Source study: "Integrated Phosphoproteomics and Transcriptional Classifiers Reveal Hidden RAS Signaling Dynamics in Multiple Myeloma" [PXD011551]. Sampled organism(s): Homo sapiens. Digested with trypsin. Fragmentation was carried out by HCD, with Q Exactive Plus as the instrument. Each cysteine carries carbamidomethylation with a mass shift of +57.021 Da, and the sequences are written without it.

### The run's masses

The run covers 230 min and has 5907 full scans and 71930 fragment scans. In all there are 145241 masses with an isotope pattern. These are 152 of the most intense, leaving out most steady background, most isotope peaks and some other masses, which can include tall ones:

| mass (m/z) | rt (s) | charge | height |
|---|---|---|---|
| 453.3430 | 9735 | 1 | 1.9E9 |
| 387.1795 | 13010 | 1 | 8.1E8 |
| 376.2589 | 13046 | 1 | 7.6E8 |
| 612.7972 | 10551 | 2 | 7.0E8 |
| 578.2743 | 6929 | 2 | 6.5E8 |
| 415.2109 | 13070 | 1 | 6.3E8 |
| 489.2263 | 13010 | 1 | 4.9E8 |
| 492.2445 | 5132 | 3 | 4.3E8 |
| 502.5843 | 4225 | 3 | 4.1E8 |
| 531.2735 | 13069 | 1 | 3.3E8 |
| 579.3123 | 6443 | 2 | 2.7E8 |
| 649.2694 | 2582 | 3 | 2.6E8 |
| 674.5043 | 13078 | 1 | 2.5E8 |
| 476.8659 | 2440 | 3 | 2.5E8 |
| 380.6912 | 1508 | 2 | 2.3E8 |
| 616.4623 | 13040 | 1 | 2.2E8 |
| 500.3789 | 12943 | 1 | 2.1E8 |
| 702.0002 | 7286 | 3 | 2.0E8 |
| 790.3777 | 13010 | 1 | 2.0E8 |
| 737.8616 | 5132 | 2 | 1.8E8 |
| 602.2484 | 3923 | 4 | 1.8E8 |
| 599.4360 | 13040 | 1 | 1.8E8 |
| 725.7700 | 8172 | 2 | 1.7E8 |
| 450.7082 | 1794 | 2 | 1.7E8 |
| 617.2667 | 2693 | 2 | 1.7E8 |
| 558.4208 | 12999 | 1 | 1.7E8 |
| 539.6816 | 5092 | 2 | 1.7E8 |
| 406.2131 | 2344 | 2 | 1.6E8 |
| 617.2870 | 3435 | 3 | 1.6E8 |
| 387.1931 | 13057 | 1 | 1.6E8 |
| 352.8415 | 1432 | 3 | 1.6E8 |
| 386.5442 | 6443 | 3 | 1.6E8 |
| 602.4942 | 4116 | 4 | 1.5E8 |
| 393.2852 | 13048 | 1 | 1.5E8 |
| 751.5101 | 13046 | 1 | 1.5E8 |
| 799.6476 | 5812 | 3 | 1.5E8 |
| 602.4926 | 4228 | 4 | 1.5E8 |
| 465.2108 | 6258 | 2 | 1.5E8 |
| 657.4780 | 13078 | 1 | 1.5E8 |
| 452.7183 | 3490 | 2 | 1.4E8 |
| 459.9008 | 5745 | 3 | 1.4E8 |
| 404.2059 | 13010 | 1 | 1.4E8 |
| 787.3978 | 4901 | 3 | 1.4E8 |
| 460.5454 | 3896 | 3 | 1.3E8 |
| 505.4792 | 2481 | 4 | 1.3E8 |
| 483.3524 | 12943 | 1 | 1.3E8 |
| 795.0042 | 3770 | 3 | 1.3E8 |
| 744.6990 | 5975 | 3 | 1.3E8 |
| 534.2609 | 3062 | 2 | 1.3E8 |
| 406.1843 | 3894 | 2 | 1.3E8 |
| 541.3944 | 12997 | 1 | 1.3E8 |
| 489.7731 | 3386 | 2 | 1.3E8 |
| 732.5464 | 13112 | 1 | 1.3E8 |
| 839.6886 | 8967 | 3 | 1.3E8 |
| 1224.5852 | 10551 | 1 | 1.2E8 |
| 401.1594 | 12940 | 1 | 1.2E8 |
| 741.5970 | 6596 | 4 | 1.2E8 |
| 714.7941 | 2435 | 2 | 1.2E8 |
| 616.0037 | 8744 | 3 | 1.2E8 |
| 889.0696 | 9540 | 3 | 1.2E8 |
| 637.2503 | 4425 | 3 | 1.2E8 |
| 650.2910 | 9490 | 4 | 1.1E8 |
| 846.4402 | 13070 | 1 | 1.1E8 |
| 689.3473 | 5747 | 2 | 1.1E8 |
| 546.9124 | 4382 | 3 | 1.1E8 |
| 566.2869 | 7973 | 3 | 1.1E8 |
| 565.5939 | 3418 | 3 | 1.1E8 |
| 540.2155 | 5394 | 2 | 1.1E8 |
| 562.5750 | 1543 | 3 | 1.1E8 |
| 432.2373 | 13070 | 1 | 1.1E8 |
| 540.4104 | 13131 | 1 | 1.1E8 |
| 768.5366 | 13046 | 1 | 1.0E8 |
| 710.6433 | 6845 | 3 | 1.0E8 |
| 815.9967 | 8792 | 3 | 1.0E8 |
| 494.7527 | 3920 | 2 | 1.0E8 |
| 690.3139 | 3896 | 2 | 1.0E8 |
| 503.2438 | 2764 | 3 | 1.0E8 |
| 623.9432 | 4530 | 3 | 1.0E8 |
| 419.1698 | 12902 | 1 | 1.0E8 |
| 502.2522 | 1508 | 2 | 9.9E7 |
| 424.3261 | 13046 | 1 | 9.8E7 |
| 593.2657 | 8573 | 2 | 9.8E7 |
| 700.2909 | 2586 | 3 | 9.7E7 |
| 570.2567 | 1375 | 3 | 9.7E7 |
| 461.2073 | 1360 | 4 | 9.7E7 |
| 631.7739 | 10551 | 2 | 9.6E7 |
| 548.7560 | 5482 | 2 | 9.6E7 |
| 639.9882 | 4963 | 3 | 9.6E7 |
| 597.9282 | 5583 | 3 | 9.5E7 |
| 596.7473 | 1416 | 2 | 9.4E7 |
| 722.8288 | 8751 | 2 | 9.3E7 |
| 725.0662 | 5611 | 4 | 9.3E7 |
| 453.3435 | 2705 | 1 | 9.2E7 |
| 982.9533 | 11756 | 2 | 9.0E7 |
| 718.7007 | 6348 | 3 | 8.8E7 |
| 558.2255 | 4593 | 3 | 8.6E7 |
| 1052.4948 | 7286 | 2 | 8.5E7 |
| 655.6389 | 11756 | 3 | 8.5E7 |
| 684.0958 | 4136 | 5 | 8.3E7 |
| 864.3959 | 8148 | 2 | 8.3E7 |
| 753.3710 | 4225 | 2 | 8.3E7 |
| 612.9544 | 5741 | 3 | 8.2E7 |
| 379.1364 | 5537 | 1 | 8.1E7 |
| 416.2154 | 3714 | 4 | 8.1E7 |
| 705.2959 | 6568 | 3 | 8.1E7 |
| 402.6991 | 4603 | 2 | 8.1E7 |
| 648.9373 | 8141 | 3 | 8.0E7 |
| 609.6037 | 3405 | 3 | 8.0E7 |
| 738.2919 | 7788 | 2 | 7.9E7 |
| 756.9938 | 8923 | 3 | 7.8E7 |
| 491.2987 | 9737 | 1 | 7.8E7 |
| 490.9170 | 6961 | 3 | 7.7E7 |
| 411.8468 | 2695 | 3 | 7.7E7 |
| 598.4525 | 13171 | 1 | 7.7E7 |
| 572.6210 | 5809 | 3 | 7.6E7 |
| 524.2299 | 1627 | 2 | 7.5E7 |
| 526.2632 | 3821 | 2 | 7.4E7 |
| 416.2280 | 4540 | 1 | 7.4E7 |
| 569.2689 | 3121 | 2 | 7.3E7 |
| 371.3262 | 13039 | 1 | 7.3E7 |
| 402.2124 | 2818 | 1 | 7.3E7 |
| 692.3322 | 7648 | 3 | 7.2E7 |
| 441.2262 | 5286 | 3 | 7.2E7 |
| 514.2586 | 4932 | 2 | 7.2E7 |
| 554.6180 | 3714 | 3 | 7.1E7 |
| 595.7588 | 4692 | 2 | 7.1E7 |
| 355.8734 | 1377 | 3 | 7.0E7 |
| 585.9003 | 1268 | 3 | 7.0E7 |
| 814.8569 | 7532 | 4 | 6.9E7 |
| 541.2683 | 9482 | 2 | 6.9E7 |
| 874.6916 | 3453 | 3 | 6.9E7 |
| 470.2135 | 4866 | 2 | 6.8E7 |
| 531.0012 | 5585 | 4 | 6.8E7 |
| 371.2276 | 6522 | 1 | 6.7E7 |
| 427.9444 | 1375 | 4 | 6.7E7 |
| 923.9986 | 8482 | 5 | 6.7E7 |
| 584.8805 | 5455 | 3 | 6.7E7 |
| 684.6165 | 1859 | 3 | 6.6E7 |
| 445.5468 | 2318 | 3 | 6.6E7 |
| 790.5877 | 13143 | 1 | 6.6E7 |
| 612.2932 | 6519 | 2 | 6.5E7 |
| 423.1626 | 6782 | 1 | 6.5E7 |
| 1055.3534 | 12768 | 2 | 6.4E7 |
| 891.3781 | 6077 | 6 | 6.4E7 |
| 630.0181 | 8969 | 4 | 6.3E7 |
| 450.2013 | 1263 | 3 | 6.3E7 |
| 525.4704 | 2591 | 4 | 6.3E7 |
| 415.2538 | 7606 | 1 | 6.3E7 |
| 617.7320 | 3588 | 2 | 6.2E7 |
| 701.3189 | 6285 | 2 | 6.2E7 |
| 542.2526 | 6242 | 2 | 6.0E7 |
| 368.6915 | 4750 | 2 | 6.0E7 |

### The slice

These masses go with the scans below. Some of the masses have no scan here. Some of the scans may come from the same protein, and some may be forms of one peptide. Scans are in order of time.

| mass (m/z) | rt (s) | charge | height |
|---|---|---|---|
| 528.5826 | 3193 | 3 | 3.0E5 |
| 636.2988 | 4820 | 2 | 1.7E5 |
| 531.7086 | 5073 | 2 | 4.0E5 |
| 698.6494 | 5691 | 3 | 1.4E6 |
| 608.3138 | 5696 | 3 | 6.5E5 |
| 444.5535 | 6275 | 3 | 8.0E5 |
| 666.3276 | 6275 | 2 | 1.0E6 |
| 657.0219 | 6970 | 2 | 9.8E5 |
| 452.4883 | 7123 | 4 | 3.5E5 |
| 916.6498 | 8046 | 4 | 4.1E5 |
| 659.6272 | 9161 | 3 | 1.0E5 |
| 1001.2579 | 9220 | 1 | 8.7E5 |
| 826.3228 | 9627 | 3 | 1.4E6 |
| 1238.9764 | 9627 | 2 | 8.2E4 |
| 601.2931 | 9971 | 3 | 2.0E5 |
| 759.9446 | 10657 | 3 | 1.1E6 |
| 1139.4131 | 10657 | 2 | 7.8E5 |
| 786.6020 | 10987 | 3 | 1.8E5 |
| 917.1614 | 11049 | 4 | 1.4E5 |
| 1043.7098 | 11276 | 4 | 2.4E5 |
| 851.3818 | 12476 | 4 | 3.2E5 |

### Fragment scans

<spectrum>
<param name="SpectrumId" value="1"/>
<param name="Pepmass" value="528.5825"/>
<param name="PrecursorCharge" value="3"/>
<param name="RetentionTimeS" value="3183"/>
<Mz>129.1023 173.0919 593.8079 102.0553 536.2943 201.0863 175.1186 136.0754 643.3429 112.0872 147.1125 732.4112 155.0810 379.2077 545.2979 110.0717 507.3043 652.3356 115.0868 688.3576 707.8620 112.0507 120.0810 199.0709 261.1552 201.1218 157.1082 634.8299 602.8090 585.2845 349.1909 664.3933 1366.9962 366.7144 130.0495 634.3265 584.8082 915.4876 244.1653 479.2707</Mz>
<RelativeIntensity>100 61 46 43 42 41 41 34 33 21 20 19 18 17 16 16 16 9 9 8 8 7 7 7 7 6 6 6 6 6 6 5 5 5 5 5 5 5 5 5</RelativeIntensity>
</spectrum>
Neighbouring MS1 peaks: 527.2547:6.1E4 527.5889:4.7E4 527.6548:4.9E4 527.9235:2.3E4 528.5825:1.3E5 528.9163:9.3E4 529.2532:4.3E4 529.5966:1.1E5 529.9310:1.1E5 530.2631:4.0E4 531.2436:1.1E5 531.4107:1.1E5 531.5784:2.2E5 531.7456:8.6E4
Matched peaks:
| m/z | ion |
|---|---|
| 102.0553 | imm(E) |
| 112.0872 | imm(R-NH3) |
| 120.0810 | imm(F) |
| 157.1082 | y1-H2O |
| 173.0919 | a2 |
| 175.1186 | y1 |
| 201.0863 | b2 |
| 366.7144 | y6++ |
| 379.2077 | y3 |
| 479.2707 | y8-H3PO4++ |
| 507.3043 | y4 |
| 536.2943 | y9-H3PO4++ |
| 585.2845 | y9++ |
| 593.8079 | y10-H3PO4++ |
| 643.3429 | y11-H3PO4++ |
| 707.8620 | y12-H3PO4++ |
| 732.4112 | y6 |
Best candidate: AEVDNRS[Phospho]PQKFGR
Reliability: firm, 99%
From: ORC ubiquitin ligase 1 (OBI1, Q5W0B1)

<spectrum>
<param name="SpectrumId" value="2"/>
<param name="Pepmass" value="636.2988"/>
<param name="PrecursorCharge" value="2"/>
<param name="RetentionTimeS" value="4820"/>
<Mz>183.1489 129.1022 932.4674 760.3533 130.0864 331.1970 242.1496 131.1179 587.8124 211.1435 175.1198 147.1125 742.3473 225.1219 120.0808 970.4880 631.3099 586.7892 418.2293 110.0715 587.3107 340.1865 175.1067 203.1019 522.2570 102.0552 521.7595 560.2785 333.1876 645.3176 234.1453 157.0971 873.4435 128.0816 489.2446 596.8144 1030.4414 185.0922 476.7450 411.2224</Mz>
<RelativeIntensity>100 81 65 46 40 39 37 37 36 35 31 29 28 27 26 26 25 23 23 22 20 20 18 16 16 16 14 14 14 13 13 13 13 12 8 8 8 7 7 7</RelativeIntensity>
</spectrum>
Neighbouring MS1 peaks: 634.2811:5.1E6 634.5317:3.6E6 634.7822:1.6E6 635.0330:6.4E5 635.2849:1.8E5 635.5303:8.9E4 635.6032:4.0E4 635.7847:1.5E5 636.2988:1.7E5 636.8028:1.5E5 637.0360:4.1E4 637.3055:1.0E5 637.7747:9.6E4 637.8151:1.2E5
Matched peaks:
| m/z | ion |
|---|---|
| 129.1022 | y1-H2O |
| 130.0864 | y1-NH3 |
| 147.1125 | y1 |
| 225.1219 | b2-NH3 |
| 234.1453 | y2 |
| 242.1496 | b2 |
| 331.1970 | y3 |
| 418.2293 | y4 |
| 587.3107 | precursor-H3PO4++ |
| 645.3176 | y7-H3PO4 |
| 932.4674 | y10-H3PO4 |
| 1030.4414 | y10 |
Best candidate: IQSSLS[Phospho]SASPSK
Reliability: tentative, 55%
Competing matches: IQSS[Phospho]LSSASPSK (speculative, 20%); IQSSLSS[Phospho]ASPSK (speculative, 15%); IQS[Phospho]SLSSASPSK (speculative, 10%)
The doubt is over which residue is modified.
From: ORC ubiquitin ligase 1 (OBI1, Q5W0B1)

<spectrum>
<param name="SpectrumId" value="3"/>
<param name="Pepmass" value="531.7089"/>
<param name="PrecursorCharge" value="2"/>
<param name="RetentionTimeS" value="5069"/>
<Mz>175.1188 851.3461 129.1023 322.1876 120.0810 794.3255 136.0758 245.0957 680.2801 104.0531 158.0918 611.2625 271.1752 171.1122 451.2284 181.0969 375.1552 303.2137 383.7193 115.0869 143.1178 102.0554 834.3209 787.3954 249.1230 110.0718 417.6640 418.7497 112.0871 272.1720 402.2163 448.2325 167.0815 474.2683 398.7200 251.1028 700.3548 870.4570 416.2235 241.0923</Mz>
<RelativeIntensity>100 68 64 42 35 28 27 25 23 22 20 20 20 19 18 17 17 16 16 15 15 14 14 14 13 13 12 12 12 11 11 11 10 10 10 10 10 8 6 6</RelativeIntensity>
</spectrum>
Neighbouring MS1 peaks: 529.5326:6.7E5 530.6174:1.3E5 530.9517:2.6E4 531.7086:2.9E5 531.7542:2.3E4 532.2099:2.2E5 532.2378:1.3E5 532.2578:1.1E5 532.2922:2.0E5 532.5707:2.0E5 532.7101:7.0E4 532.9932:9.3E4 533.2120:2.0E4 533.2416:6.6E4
Matched peaks:
| m/z | ion |
|---|---|
| 102.0554 | imm(E) |
| 112.0871 | imm(R-NH3) |
| 120.0810 | imm(F) |
| 143.1178 | a2 |
| 158.0918 | y1-NH3 |
| 171.1122 | b2 |
| 175.1188 | y1 |
| 322.1876 | y2 |
| 451.2284 | y3 |
| 611.2625 | y4 |
| 680.2801 | y5-H3PO4 |
| 794.3255 | y6-H3PO4 |
| 851.3461 | y7-H3PO4 |
Best candidate: LGNS[Phospho]CEFR
Reliability: firm, 99%
From: Double-stranded RNA-specific adenosine deaminase (ADAR, P55265)

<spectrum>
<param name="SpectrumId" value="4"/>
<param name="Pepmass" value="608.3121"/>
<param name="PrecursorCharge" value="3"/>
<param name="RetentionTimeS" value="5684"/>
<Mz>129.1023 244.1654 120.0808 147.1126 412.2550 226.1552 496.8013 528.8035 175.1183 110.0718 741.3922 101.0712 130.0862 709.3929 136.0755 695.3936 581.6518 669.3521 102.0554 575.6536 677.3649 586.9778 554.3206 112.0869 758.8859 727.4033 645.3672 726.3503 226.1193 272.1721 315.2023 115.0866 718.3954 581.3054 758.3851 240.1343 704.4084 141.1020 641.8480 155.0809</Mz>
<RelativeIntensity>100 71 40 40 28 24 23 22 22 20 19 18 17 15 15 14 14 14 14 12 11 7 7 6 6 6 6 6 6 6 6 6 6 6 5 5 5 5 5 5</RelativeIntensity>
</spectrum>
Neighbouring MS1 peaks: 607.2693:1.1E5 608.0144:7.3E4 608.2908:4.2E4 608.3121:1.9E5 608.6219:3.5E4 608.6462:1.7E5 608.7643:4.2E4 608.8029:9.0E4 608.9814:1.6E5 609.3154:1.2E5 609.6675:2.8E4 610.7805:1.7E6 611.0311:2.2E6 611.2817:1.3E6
Matched peaks:
| m/z | ion |
|---|---|
| 101.0712 | imm(Q) |
| 102.0554 | imm(E) |
| 112.0869 | imm(R-NH3) |
| 129.1023 | y1-H2O |
| 130.0862 | y1-NH3 |
| 147.1126 | y1 |
| 226.1552 | y2-H2O |
| 244.1654 | y2 |
| 528.8035 | b9-H3PO4++ |
| 575.6536 | precursor-H3PO4+++ |
| 586.9778 | precursor-CH4SO+++ |
| 641.8480 | b11-H3PO4++ |
| 669.3521 | y6 |
| 677.3649 | b12-H3PO4++ |
| 726.3503 | b12++ |
| 727.4033 | b6-NH3 |
| 741.3922 | b13-H3PO4++ |
Best candidate: RTM[Oxidation]LLLSRS[Phospho]PEAQPK
Reliability: fair, 70%
Competing matches: RTM[Oxidation]LLLS[Phospho]RSPEAQPK (speculative, 10%); RT[Phospho]M[Oxidation]LLLSRSPEAQPK (speculative, 10%)
The doubt is over which residue is modified.
From: Double-stranded RNA-specific adenosine deaminase (ADAR, P55265)

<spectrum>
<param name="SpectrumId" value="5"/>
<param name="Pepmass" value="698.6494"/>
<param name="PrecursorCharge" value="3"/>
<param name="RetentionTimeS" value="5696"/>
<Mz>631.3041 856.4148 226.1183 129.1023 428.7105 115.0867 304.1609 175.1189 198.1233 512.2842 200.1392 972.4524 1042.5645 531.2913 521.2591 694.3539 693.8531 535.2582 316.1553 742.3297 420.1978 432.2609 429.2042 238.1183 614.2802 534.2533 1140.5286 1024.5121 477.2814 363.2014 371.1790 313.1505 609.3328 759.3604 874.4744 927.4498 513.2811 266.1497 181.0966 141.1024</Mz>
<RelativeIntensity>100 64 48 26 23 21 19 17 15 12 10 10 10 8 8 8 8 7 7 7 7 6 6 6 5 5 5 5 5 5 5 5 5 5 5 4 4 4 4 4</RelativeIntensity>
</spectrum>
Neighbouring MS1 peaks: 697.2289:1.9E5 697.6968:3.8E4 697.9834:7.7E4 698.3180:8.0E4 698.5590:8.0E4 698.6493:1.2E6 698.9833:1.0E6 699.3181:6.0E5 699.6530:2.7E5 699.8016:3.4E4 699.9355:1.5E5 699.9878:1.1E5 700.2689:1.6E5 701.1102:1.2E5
Matched peaks:
| m/z | ion |
|---|---|
| 175.1189 | y1 |
| 198.1233 | internal PQ-CO |
| 200.1392 | b2 |
| 226.1183 | internal PQ |
| 266.1497 | internal PAP |
| 304.1609 | y2 |
| 316.1553 | y5++ |
| 371.1790 | y6-H2O++ |
| 420.1978 | y7-NH3++ |
| 428.7105 | y7++ |
| 512.2842 | b5-H3PO4 |
| 534.2533 | y4 |
| 535.2582 | b10-H3PO4++ |
| 609.3328 | b6-H3PO4 |
| 614.2802 | y5-NH3 |
| 631.3041 | y5 |
| 693.8531 | y13-H3PO4++ |
| 694.3539 | y13-H3PO4++ iso1 |
| 742.3297 | y6-NH3 |
| 759.3604 | y6 |
| 856.4148 | y7 |
| 927.4498 | y8 |
| 972.4524 | b9-H3PO4 |
| 1024.5121 | y9 |
Best candidate: AKTQT[Phospho]PPVS[Phospho]PAPQPTEER
Reliability: good, 85%
Competing matches: AKT[Phospho]QTPPVS[Phospho]PAPQPTEER (speculative, 10%)
The doubt is over which residue is modified.
From: Src substrate cortactin (CTTN, Q14247)

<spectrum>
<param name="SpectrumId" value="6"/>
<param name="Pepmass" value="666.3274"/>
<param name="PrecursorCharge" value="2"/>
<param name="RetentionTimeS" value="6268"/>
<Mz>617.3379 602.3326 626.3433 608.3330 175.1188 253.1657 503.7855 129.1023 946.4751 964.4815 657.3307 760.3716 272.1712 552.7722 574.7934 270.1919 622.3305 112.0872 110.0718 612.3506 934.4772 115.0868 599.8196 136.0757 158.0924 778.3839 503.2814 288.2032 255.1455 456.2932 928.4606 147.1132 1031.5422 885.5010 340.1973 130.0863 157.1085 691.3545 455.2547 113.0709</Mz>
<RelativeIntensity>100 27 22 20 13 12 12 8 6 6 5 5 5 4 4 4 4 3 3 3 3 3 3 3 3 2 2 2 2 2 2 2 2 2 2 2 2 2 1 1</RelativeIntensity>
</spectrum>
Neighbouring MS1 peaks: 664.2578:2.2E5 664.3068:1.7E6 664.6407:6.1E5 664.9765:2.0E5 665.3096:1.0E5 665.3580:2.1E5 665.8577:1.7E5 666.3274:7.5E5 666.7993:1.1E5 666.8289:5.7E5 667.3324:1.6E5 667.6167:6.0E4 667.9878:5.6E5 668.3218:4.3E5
Matched peaks:
| m/z | ion |
|---|---|
| 112.0872 | imm(R-NH3) |
| 136.0757 | imm(Y) |
| 157.1085 | y1-H2O |
| 158.0924 | y1-NH3 |
| 175.1188 | y1 |
| 253.1657 | b2-NH3 |
| 270.1919 | b2 |
| 288.2032 | y2 |
| 340.1973 | b3-NH3 |
| 456.2932 | b4 |
| 612.3506 | b6-H3PO4 |
| 617.3379 | precursor-H3PO4++ |
| 622.3305 | y5 |
| 691.3545 | y6-H3PO4 |
| 778.3839 | y7-H3PO4 |
| 946.4751 | b9-H3PO4 |
| 964.4815 | y9-H3PO4 |
Best candidate: LRSVSS[Phospho]YGNIR
Reliability: fair, 80%
Competing matches: LRSVS[Phospho]SYGNIR (speculative, 20%)
The doubt is over which residue is modified.
From: Regulatory-associated protein of mTOR (RPTOR, Q8N122)

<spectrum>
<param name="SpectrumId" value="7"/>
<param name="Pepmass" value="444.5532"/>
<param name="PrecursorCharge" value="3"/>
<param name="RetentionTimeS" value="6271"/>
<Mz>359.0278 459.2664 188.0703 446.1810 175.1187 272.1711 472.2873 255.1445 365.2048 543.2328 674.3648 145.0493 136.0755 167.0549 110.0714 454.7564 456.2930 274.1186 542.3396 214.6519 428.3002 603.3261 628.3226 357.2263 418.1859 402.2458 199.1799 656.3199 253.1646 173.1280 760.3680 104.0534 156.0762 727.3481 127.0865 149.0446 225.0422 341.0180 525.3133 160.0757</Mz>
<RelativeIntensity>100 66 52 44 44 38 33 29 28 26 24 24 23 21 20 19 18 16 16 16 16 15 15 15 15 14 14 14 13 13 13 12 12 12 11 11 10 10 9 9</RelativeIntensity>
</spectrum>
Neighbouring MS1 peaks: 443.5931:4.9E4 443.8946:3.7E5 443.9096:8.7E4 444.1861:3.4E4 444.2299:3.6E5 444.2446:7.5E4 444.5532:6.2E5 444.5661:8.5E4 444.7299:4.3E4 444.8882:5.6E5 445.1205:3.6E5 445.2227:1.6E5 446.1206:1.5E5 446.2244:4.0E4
Matched peaks:
| m/z | ion |
|---|---|
| 127.0865 | b2-NH3++ |
| 136.0755 | imm(Y) |
| 175.1187 | y1 |
| 253.1646 | b2-NH3 |
| 357.2263 | b3 |
| 402.2458 | y3 |
| 428.3002 | a4 |
| 456.2930 | b4 |
| 459.2664 | y4 |
| 525.3133 | b5-H3PO4 |
Best candidate: LRSVS[Phospho]SYGNIR
Reliability: tentative, 45%
Competing matches: LRSVSS[Phospho]YGNIR (speculative, 35%); LRSVSSY[Phospho]GNIR (speculative, 15%)
The doubt is over which residue is modified.
From: Regulatory-associated protein of mTOR (RPTOR, Q8N122)

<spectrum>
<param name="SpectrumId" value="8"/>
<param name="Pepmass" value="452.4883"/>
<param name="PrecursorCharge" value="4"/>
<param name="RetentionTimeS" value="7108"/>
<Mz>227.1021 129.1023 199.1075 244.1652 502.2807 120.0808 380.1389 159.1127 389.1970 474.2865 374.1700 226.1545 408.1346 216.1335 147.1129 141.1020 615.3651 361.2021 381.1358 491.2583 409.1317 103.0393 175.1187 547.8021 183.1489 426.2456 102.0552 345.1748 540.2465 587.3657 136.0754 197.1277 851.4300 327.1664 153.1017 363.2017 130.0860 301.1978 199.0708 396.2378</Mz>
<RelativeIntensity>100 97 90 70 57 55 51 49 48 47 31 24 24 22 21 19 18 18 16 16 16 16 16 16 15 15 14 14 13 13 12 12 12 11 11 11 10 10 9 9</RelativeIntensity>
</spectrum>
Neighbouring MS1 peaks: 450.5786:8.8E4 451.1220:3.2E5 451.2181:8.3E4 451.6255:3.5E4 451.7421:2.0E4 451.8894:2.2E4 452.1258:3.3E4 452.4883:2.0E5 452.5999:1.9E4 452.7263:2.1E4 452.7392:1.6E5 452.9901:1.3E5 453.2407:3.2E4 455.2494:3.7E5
Matched peaks:
| m/z | ion |
|---|---|
| 102.0552 | imm(E) |
| 129.1023 | y1-H2O |
| 130.0860 | y1-NH3 |
| 147.1129 | y1 |
| 226.1545 | y2-H2O |
| 244.1652 | y2 |
| 361.2021 | a3 |
| 389.1970 | b3 |
| 474.2865 | a4 |
| 491.2583 | y9-H3PO4++ |
| 502.2807 | b4 |
| 540.2465 | y9++ |
| 547.8021 | y10-H3PO4++ |
| 587.3657 | a5 |
| 615.3651 | b5 |
Best candidate: RTMLLLSRS[Phospho]PEAQPK
Reliability: fair, 75%
Competing matches: RTMLLLS[Phospho]RSPEAQPK (speculative, 10%)
The doubt is over which residue is modified.
From: Double-stranded RNA-specific adenosine deaminase (ADAR, P55265)

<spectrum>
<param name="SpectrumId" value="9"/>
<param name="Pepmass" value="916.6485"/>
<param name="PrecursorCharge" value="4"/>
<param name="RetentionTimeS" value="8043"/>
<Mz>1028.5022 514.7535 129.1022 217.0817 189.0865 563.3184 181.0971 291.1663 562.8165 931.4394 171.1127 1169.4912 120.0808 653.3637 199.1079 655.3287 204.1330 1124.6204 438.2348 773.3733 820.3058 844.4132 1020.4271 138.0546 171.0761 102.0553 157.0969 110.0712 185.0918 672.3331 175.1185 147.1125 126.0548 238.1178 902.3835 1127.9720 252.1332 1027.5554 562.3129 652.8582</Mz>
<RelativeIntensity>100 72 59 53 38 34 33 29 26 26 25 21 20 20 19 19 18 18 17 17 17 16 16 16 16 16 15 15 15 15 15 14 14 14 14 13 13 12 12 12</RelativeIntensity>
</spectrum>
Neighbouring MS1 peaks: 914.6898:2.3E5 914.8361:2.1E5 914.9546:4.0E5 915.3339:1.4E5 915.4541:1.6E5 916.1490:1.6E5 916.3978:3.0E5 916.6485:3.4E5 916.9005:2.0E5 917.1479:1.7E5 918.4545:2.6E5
Matched peaks:
| m/z | ion |
|---|---|
| 102.0553 | imm(E) |
| 110.0712 | imm(H) |
| 120.0808 | imm(F) |
| 129.1022 | y1-H2O |
| 147.1125 | y1 |
| 157.0969 | internal PS-CO |
| 171.1127 | internal PT-CO |
| 181.0971 | internal PT-H2O |
| 185.0918 | internal PS |
| 189.0865 | a2 |
| 199.1079 | internal PT |
| 204.1330 | y2 |
| 217.0817 | b2 |
| 291.1663 | y3 |
| 438.2348 | y4 |
| 514.7535 | y10++ |
| 655.3287 | y13-H3PO4++ |
| 672.3331 | y6 |
| 773.3733 | y7 |
| 820.3058 | b7 |
| 844.4132 | y8 |
| 931.4394 | y9 |
| 1020.4271 | b18++ |
| 1028.5022 | y10 |
| 1127.9720 | b20++ |
| 1169.4912 | b21-H3PO4++ |
Best candidate: SEESSHYSTEKESEKTAESQT[Phospho]PTPSATSFFSGK as its M+2 isotope
Reliability: fair, 80%
Competing matches: something else (speculative, 20%)
From: Double-stranded RNA-specific adenosine deaminase (ADAR, P55265), if the peptide is right

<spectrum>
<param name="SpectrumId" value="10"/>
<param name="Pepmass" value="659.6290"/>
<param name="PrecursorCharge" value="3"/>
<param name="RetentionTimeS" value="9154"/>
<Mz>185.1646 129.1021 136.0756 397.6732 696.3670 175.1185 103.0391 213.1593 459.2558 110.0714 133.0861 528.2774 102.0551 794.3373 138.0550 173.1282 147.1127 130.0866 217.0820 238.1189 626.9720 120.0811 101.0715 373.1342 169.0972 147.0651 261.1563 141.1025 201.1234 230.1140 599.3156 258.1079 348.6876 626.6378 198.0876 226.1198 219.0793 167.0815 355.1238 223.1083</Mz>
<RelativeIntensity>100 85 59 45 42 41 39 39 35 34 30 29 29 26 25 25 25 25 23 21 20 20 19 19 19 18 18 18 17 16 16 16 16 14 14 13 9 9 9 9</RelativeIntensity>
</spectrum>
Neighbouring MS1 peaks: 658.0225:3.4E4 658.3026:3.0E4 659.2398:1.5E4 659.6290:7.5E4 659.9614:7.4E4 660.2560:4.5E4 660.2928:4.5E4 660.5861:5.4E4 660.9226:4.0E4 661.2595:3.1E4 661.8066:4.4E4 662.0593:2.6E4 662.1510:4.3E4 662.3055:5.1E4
Matched peaks:
| m/z | ion |
|---|---|
| 101.0715 | imm(Q) |
| 129.1021 | y1-H2O |
| 130.0866 | y1-NH3 |
| 141.1025 | internal AP-CO |
| 147.1127 | y1 |
| 169.0972 | internal AP |
| 173.1282 | internal SL-CO |
| 185.1646 | a2 |
| 201.1234 | internal SL |
| 213.1593 | b2 |
| 217.0820 | internal DT |
| 261.1563 | y2 |
| 348.6876 | y7-H3PO4++ |
| 397.6732 | y7++ |
| 459.2558 | y4 |
| 528.2774 | y5-H3PO4 |
| 599.3156 | y6-H3PO4 |
| 626.9720 | precursor-H3PO4+++ |
| 696.3670 | y7-H3PO4 |
| 794.3373 | y7 |
Best candidate: VLDTSSLT[Phospho]QSAPAS[Phospho]PTNK
Reliability: speculative, 35%
Competing matches: VLDTSSLTQS[Phospho]APAS[Phospho]PTNK (speculative, 30%); VLDTSS[Phospho]LTQSAPAS[Phospho]PTNK (speculative, 10%); VLDTS[Phospho]SLTQSAPAS[Phospho]PTNK (speculative, 10%); something else (speculative, 15%)
The doubt is over which residue is modified.
From: Regulatory-associated protein of mTOR (RPTOR, Q8N122)

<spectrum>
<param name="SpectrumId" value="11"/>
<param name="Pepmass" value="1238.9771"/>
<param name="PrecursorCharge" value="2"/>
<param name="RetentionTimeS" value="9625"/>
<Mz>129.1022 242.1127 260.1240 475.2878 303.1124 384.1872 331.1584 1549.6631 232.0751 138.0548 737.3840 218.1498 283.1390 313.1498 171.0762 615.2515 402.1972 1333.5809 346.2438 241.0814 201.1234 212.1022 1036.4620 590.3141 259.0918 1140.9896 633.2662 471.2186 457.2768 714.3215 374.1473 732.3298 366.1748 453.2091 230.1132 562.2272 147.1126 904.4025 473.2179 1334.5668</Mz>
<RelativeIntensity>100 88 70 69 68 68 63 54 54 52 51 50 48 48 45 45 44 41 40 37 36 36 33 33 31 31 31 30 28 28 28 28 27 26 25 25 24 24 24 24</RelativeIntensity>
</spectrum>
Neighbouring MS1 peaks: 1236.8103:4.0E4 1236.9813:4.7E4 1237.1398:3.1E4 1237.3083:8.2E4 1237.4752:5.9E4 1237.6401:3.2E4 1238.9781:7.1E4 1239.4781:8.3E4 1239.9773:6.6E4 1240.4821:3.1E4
Matched peaks:
| m/z | ion |
|---|---|
| 129.1022 | y1-H2O |
| 147.1126 | y1 |
| 171.0762 | b2-H2O |
| 201.1234 | y2-NH3 |
| 212.1022 | internal SAA-H2O |
| 218.1498 | y2 |
| 230.1132 | internal SAA |
| 232.0751 | internal AC |
| 242.1127 | b3-H2O |
| 260.1240 | b3 |
| 303.1124 | internal AAC |
| 313.1498 | b4-H2O |
| 331.1584 | b4 |
| 346.2438 | y3 |
| 374.1473 | internal AAAC |
| 384.1872 | b5-H2O |
| 402.1972 | b5 |
| 457.2768 | y4-H2O |
| 475.2878 | y4 |
| 562.2272 | b6 |
| 590.3141 | y5 |
| 615.2515 | b7-H2O |
| 633.2662 | b7 |
| 714.3215 | b8-H2O |
| 732.3298 | b8 |
| 737.3840 | y6 |
| 1036.4620 | y9-H3PO4 |
Best candidate: TSAAACAVT[Phospho]DLSDDS[Phospho]DFDEKAK
Reliability: tentative, 55%
Competing matches: TSAAACAVTDLS[Phospho]DDS[Phospho]DFDEKAK (tentative, 40%)
The doubt is over which residue is modified.
From: Something about silencing protein 10 (UTP3, Q9NQZ2)

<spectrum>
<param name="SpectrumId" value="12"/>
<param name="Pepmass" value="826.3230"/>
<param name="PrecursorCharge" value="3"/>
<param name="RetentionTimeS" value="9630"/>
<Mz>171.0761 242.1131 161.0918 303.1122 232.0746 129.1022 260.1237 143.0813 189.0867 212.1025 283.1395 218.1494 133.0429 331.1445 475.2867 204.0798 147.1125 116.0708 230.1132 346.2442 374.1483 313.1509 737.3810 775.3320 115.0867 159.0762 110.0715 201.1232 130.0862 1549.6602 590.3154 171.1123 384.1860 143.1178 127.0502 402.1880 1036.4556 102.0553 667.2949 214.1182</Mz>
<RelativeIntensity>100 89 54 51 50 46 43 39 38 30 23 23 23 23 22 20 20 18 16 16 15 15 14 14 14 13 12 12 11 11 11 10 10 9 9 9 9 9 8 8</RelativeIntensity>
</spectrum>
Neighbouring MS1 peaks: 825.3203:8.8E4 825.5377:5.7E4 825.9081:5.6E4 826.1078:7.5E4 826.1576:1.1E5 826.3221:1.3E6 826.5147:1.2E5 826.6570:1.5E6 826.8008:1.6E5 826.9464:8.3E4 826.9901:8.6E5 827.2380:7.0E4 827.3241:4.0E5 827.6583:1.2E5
Matched peaks:
| m/z | ion |
|---|---|
| 102.0553 | imm(E) |
| 115.0867 | internal AA-CO |
| 129.1022 | y1-H2O |
| 130.0862 | y1-NH3 |
| 133.0429 | imm(C(cam)) |
| 143.0813 | internal AA |
| 143.1178 | internal AV-CO |
| 147.1125 | y1 |
| 159.0762 | internal SA |
| 161.0918 | a2 |
| 171.0761 | b2-H2O |
| 171.1123 | internal AV |
| 189.0867 | b2 |
| 201.1232 | y2-NH3 |
| 204.0798 | internal AC-CO |
| 212.1025 | internal SAA-H2O |
| 214.1182 | internal AAA |
| 218.1494 | y2 |
| 230.1132 | internal SAA |
| 232.0746 | internal AC |
| 242.1131 | b3-H2O |
| 260.1237 | b3 |
| 303.1122 | internal AAC |
| 313.1509 | b4-H2O |
| 331.1445 | internal CAV |
| 346.2442 | y3 |
| 374.1483 | internal AAAC |
| 384.1860 | b5-H2O |
| 475.2867 | y4 |
| 590.3154 | y5 |
| 737.3810 | y6 |
| 1036.4556 | y9-H3PO4 |
Best candidate: TSAAACAVTDLS[Phospho]DDS[Phospho]DFDEKAK
Reliability: fair, 65%
Competing matches: TSAAACAVT[Phospho]DLSDDS[Phospho]DFDEKAK (speculative, 15%); TSAAACAVT[Phospho]DLS[Phospho]DDSDFDEKAK (speculative, 5%)
The doubt is over which residue is modified.
From: Something about silencing protein 10 (UTP3, Q9NQZ2)

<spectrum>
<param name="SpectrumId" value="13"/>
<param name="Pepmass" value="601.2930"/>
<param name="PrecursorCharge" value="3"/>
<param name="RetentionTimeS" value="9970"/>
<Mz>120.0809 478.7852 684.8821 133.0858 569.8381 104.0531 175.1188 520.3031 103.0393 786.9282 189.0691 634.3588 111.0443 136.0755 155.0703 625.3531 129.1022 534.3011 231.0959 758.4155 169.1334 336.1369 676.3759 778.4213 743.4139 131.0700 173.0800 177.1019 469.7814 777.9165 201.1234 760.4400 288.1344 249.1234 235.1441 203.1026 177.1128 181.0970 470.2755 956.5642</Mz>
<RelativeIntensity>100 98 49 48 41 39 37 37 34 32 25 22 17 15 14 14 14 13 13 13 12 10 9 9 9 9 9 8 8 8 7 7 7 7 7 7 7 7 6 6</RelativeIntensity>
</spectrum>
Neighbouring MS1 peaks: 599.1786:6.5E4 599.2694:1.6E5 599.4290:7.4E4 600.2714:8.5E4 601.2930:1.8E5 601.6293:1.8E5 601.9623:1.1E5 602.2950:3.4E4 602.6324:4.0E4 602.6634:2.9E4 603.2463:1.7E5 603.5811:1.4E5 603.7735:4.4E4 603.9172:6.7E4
Matched peaks:
| m/z | ion |
|---|---|
| 104.0531 | imm(M) |
| 120.0809 | imm(F) |
| 175.1188 | y1 |
| 189.0691 | b2 |
| 201.1234 | internal VT |
| 203.1026 | internal TE-CO |
| 231.0959 | internal TE |
| 249.1234 | internal FT |
| 336.1369 | b3 |
| 469.7814 | y9-H2O++ |
| 470.2755 | y9-NH3++ |
| 478.7852 | y9++ |
| 520.3031 | y10-H3PO4++ |
| 569.8381 | y11-H3PO4++ |
| 634.3588 | y12-H3PO4++ |
| 684.8821 | y13-H3PO4++ |
| 743.4139 | y7-NH3 |
| 758.4155 | y14-H3PO4++ |
| 760.4400 | y7 |
| 786.9282 | y15-H3PO4++ |
| 956.5642 | y9 |
Best candidate: MGFTEVT[Phospho]PVTGASLRR
Reliability: firm, 99%
From: Double-stranded RNA-specific adenosine deaminase (ADAR, P55265)

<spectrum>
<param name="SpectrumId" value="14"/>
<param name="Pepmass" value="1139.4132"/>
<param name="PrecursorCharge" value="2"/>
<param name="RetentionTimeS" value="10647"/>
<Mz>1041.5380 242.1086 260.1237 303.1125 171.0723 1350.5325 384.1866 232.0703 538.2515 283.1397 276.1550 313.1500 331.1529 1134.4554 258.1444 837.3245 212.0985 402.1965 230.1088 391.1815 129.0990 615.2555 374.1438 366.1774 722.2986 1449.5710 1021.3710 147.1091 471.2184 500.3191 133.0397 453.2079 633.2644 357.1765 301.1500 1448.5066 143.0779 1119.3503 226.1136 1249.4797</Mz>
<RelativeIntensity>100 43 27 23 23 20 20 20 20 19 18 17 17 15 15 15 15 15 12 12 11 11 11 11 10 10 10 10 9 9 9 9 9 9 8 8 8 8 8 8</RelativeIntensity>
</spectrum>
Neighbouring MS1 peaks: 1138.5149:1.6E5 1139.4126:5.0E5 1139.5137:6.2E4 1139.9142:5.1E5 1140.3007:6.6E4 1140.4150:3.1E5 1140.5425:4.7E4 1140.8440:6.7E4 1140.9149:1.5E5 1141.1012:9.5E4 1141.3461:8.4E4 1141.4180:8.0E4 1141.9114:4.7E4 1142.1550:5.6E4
Matched peaks:
| m/z | ion |
|---|---|
| 258.1444 | y2-H2O |
| 260.1237 | b3 |
| 276.1550 | y2 |
| 301.1500 | internal SAAA |
| 303.1125 | internal AAC |
| 313.1500 | b4-H2O |
| 384.1866 | b5-H2O |
| 391.1815 | y3 |
| 402.1965 | b5 |
| 538.2515 | y4 |
| 615.2555 | b7-H2O |
| 633.2644 | b7 |
| 722.2986 | y6-H3PO4 |
| 837.3245 | y7-H3PO4 |
| 1119.3503 | y9-H3PO4 |
| 1448.5066 | y12-H3PO4 |
Best candidate: TSAAACAVTDLS[Phospho]DDS[Phospho]DFDEK
Reliability: fair, 75%
Competing matches: TSAAACAVT[Phospho]DLSDDS[Phospho]DFDEK (speculative, 20%)
The doubt is over which residue is modified.
From: Something about silencing protein 10 (UTP3, Q9NQZ2)

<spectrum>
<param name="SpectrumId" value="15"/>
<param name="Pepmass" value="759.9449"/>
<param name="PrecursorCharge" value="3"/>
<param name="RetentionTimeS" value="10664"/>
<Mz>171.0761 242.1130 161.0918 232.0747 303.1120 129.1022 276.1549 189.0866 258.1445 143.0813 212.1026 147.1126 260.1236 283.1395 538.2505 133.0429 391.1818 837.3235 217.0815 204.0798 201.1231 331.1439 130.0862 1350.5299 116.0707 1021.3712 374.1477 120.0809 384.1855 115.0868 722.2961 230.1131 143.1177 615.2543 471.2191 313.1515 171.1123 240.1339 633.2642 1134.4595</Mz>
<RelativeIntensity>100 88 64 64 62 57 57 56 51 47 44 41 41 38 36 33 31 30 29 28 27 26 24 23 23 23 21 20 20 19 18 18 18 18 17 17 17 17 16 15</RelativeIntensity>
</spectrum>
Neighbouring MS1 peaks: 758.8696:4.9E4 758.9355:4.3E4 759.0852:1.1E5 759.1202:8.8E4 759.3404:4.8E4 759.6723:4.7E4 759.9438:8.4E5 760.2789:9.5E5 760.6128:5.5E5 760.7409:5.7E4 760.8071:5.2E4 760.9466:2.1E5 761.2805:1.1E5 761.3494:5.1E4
Matched peaks:
| m/z | ion |
|---|---|
| 115.0868 | internal AA-CO |
| 120.0809 | imm(F) |
| 129.1022 | y1-H2O |
| 130.0862 | y1-NH3 |
| 133.0429 | imm(C(cam)) |
| 143.0813 | internal AA |
| 143.1177 | internal AV-CO |
| 147.1126 | y1 |
| 161.0918 | a2 |
| 171.0761 | b2-H2O |
| 171.1123 | internal AV |
| 189.0866 | b2 |
| 201.1231 | internal VT |
| 204.0798 | internal AC-CO |
| 212.1026 | internal SAA-H2O |
| 217.0815 | internal TD |
| 230.1131 | internal SAA |
| 232.0747 | internal AC |
| 242.1130 | b3-H2O |
| 258.1445 | y2-H2O |
| 260.1236 | b3 |
| 276.1549 | y2 |
| 303.1120 | internal AAC |
| 313.1515 | b4-H2O |
| 331.1439 | internal CAV |
| 374.1477 | internal AAAC |
| 384.1855 | b5-H2O |
| 391.1818 | y3 |
| 538.2505 | y4 |
| 615.2543 | b7-H2O |
| 633.2642 | b7 |
| 722.2961 | y6-H3PO4 |
| 837.3235 | y7-H3PO4 |
Best candidate: TSAAACAVTDLS[Phospho]DDS[Phospho]DFDEK
Reliability: fair, 80%
Competing matches: TSAAACAVT[Phospho]DLSDDS[Phospho]DFDEK (speculative, 10%)
The doubt is over which residue is modified.
From: Something about silencing protein 10 (UTP3, Q9NQZ2)

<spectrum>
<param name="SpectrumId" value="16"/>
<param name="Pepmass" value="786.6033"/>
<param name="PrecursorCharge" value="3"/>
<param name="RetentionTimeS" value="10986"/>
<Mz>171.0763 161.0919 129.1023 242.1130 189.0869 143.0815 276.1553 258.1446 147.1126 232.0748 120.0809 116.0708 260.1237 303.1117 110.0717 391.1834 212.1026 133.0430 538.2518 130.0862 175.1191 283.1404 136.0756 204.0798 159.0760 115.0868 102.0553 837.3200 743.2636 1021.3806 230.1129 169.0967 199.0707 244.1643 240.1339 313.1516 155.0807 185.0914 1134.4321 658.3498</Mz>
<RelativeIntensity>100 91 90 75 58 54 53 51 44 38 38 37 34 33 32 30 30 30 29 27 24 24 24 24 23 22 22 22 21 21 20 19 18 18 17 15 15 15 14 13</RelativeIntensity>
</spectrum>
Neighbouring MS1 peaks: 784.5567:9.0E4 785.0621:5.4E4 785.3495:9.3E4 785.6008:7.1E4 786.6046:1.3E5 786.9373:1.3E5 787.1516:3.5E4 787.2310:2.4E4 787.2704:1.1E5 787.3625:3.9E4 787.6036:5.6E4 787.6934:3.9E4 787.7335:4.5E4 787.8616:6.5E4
Matched peaks:
| m/z | ion |
|---|---|
| 102.0553 | imm(E) |
| 115.0868 | internal AA-CO |
| 120.0809 | imm(F) |
| 129.1023 | y1-H2O |
| 130.0862 | y1-NH3 |
| 133.0430 | imm(C(cam)) |
| 143.0815 | internal AA |
| 147.1126 | y1 |
| 159.0760 | internal SA |
| 161.0919 | a2 |
| 171.0763 | b2-H2O |
| 189.0869 | b2 |
| 204.0798 | internal AC-CO |
| 212.1026 | internal SAA-H2O |
| 230.1129 | internal SAA |
| 232.0748 | internal AC |
| 242.1130 | b3-H2O |
| 258.1446 | y2-H2O |
| 260.1237 | b3 |
| 276.1553 | y2 |
| 303.1117 | internal AAC |
| 313.1516 | b4-H2O |
| 391.1834 | y3 |
| 538.2518 | y4 |
| 837.3200 | y7-H3PO4 |
Best candidate: TSAAACAVT[Phospho]DLS[Phospho]DDS[Phospho]DFDEK
Reliability: fair, 75%
Competing matches: something else (speculative, 25%)
From: Something about silencing protein 10 (UTP3, Q9NQZ2), if the peptide is right

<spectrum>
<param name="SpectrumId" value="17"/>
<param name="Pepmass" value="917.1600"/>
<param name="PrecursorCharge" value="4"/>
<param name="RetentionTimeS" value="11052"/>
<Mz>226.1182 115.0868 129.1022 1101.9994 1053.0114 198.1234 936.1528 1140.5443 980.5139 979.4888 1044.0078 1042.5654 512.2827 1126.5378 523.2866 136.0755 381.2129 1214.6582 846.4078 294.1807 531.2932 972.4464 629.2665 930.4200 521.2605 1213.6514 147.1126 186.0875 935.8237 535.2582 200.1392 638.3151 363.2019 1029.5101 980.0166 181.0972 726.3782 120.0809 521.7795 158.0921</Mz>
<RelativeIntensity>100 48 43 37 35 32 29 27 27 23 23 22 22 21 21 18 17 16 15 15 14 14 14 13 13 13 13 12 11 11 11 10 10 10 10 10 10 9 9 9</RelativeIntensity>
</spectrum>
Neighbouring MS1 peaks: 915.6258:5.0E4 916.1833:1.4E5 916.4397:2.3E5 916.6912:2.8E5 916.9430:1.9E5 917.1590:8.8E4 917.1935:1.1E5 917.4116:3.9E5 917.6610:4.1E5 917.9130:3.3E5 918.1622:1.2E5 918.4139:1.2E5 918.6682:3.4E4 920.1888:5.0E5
Matched peaks:
| m/z | ion |
|---|---|
| 120.0809 | imm(F) |
| 129.1022 | y1-H2O |
| 136.0755 | imm(Y) |
| 147.1126 | y1 |
| 200.1392 | b2 |
| 294.1807 | y2 |
| 363.2019 | y3-H2O |
| 381.2129 | y3 |
| 512.2827 | b5-H3PO4 |
| 523.2866 | y5 |
| 535.2582 | b10-H3PO4++ |
| 629.2665 | internal PPVS[Phospho]PA |
| 638.3151 | y6 |
| 726.3782 | internal PTEERL |
| 930.4200 | y8 |
| 972.4464 | b9-H3PO4 |
| 1053.0114 | y19-H3PO4++ |
| 1101.9994 | y19++ |
| 1126.5378 | y10 |
| 1140.5443 | b11-H3PO4 |
Best candidate: AKTQT[Phospho]PPVS[Phospho]PAPQPTEERLPSS[Phospho]PVYEDAASFK
Reliability: tentative, 60%
Competing matches: AKTQT[Phospho]PPVS[Phospho]PAPQPTEERLPS[Phospho]SPVYEDAASFK (speculative, 15%); AKT[Phospho]QTPPVS[Phospho]PAPQPTEERLPSS[Phospho]PVYEDAASFK (speculative, 10%); something else (speculative, 15%)
The doubt is over which residue is modified.
From: Src substrate cortactin (CTTN, Q14247)

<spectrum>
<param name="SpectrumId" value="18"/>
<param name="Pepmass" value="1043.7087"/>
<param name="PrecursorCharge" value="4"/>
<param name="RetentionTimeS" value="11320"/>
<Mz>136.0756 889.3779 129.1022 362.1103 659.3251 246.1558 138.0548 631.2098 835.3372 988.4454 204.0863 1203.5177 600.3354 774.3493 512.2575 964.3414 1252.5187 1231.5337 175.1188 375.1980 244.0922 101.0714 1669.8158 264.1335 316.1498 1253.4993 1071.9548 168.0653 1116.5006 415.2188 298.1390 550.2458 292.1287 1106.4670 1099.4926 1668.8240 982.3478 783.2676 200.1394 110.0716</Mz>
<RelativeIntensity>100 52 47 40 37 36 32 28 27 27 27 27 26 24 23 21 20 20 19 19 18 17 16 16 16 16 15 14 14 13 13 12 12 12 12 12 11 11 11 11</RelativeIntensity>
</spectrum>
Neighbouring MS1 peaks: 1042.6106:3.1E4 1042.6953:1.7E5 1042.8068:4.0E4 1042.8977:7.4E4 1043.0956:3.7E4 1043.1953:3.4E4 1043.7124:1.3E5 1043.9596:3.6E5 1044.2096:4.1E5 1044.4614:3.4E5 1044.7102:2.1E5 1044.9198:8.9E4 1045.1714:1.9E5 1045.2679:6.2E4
Matched peaks:
| m/z | ion |
|---|---|
| 101.0714 | imm(Q) |
| 110.0716 | imm(H) |
| 136.0756 | imm(Y) |
| 175.1188 | y1 |
| 200.1394 | b2 |
| 244.0922 | internal EN |
| 246.1558 | y2 |
| 264.1335 | internal YQ-CO |
| 292.1287 | internal YQ |
| 362.1103 | internal PPS[Phospho] |
| 375.1980 | y3 |
| 512.2575 | y4 |
| 550.2458 | y9-NH3++ |
| 631.2098 | internal PPS[Phospho]PGD |
| 659.3251 | y5 |
| 774.3493 | y6 |
| 835.3372 | y21+++ |
| 889.3779 | y7 |
| 988.4454 | y8 |
| 1071.9548 | y18++ |
| 1106.4670 | y29+++ |
| 1116.5006 | y9 |
| 1203.5177 | y21-H3PO4++ |
| 1231.5337 | y10 |
Best candidate: AKAGPTLTDENGDDLGLPPS[Phospho]PGDTSYYQDQVDDFHEAR
Reliability: good, 85%
Competing matches: something else (speculative, 15%)
From: Something about silencing protein 10 (UTP3, Q9NQZ2)

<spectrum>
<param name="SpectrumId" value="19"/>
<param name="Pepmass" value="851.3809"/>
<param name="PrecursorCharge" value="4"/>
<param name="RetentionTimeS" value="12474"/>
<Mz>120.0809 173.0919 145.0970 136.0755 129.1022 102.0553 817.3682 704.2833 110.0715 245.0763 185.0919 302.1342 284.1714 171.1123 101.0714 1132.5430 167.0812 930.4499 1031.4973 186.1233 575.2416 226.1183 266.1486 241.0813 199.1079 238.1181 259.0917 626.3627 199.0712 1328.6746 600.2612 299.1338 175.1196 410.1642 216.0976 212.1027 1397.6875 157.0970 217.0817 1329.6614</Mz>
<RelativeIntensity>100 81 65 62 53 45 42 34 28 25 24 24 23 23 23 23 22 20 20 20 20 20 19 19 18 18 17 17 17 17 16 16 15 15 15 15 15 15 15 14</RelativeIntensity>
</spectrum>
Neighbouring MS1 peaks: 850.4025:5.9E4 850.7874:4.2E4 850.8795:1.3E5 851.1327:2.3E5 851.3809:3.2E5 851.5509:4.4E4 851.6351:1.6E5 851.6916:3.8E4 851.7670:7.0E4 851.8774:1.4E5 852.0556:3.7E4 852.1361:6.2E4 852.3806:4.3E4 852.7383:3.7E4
Matched peaks:
| m/z | ion |
|---|---|
| 101.0714 | imm(Q) |
| 102.0553 | imm(E) |
| 110.0715 | imm(H) |
| 120.0809 | imm(F) |
| 129.1022 | y1-H2O |
| 145.0970 | a2 |
| 157.0970 | internal PS-CO |
| 167.0812 | internal PS-H2O |
| 171.1123 | internal PT-CO |
| 173.0919 | b2 |
| 185.0919 | internal PS |
| 186.1233 | internal GK |
| 199.0712 | internal ES-H2O |
| 199.1079 | internal PT |
| 216.0976 | internal SQ |
| 217.0817 | internal ES |
| 284.1714 | y2 |
| 302.1342 | b3 |
| 575.2416 | y4 |
| 600.2612 | b6-H3PO4 |
| 704.2833 | y5 |
| 817.3682 | y6 |
| 930.4499 | y7 |
| 1031.4973 | y8 |
| 1132.5430 | y9 |
| 1328.6746 | y11 |
| 1397.6875 | y12-H3PO4 |
Best candidate: TAESQT[Phospho]PTPSATSFFSGKS[Phospho]PVTTLLECMHK as its M+2 isotope
Reliability: speculative, 30%
Competing matches: TAESQTPT[Phospho]PSATSFFSGKS[Phospho]PVTTLLECMHK as its M+2 isotope (speculative, 15%); TAESQTPTPSATS[Phospho]FFSGKS[Phospho]PVTTLLECMHK as its M+2 isotope (speculative, 10%); TAES[Phospho]QTPTPSATSFFSGKS[Phospho]PVTTLLECMHK as its M+2 isotope (speculative, 5%); something else (tentative, 40%)
The doubt is over which residue is modified.
From: Double-stranded RNA-specific adenosine deaminase (ADAR, P55265), if the peptide is right

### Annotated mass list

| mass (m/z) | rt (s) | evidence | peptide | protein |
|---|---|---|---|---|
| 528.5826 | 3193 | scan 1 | AEVDNRS[Phospho]PQKFGR | OBI1 |
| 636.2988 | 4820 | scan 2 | IQSSLS[Phospho]SASPSK (site uncertain) | OBI1 |
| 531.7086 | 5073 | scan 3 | LGNS[Phospho]CEFR | ADAR |
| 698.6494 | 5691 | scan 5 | AKTQT[Phospho]PPVS[Phospho]PAPQPTEER (site uncertain) | CTTN |
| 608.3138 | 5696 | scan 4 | RTM[Oxidation]LLLSRS[Phospho]PEAQPK (site uncertain) | ADAR |
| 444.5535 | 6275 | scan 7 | LRSVS[Phospho]SYGNIR (site uncertain) | RPTOR |
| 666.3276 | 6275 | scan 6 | LRSVSS[Phospho]YGNIR (site uncertain) | RPTOR |
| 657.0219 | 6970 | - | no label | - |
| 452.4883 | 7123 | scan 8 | RTMLLLSRS[Phospho]PEAQPK (site uncertain) | ADAR |
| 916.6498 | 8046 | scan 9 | SEESSHYSTEKESEKTAESQT[Phospho]PTPSATSFFSGK as its M+2 isotope (uncertain) | ADAR, if the peptide is right |
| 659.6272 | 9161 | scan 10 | VLDTSSLT[Phospho]QSAPAS[Phospho]PTNK (site uncertain) | RPTOR |
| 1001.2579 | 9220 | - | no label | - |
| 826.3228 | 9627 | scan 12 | TSAAACAVTDLS[Phospho]DDS[Phospho]DFDEKAK (site uncertain) | UTP3 |
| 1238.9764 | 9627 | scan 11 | TSAAACAVT[Phospho]DLSDDS[Phospho]DFDEKAK (site uncertain) | UTP3 |
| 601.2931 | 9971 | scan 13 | MGFTEVT[Phospho]PVTGASLRR | ADAR |
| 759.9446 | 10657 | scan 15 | TSAAACAVTDLS[Phospho]DDS[Phospho]DFDEK (site uncertain) | UTP3 |
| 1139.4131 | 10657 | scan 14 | TSAAACAVTDLS[Phospho]DDS[Phospho]DFDEK (site uncertain) | UTP3 |
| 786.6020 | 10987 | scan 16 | TSAAACAVT[Phospho]DLS[Phospho]DDS[Phospho]DFDEK (uncertain) | UTP3, if the peptide is right |
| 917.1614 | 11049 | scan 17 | AKTQT[Phospho]PPVS[Phospho]PAPQPTEERLPSS[Phospho]PVYEDAASFK (site uncertain) | CTTN |
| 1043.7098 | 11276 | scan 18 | AKAGPTLTDENGDDLGLPPS[Phospho]PGDTSYYQDQVDDFHEAR | UTP3 |
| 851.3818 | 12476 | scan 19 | TAESQT[Phospho]PTPSATSFFSGKS[Phospho]PVTTLLECMHK as its M+2 isotope (only a guess) | ADAR, if the peptide is right |

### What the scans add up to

- Scans 1 and 2: 2 peptides of ORC ubiquitin ligase 1 (OBI1, Q5W0B1). These scans cover residues 204-216 and 711-722 of its 726 residues.
- Scans 3, 4, 8 and 13: 3 peptides of Double-stranded RNA-specific adenosine deaminase (ADAR, P55265). These scans cover residues 626-633 and 802-831 of its 1226 residues. Scans 9 and 19 may belong here too.
- Scans 5 and 17: 2 peptides of Src substrate cortactin (CTTN, Q14247). These scans cover residues 397-428 of its 550 residues.
- Scans 6, 7 and 10: 2 peptides of Regulatory-associated protein of mTOR (RPTOR, Q8N122). These scans cover residues 717-727 and 850-867 of its 1335 residues.
- Scans 11, 12, 14, 15 and 18: 3 peptides of Something about silencing protein 10 (UTP3, Q9NQZ2). These scans cover residues 18-55 and 354-375 of its 479 residues. Scan 16 may belong here too.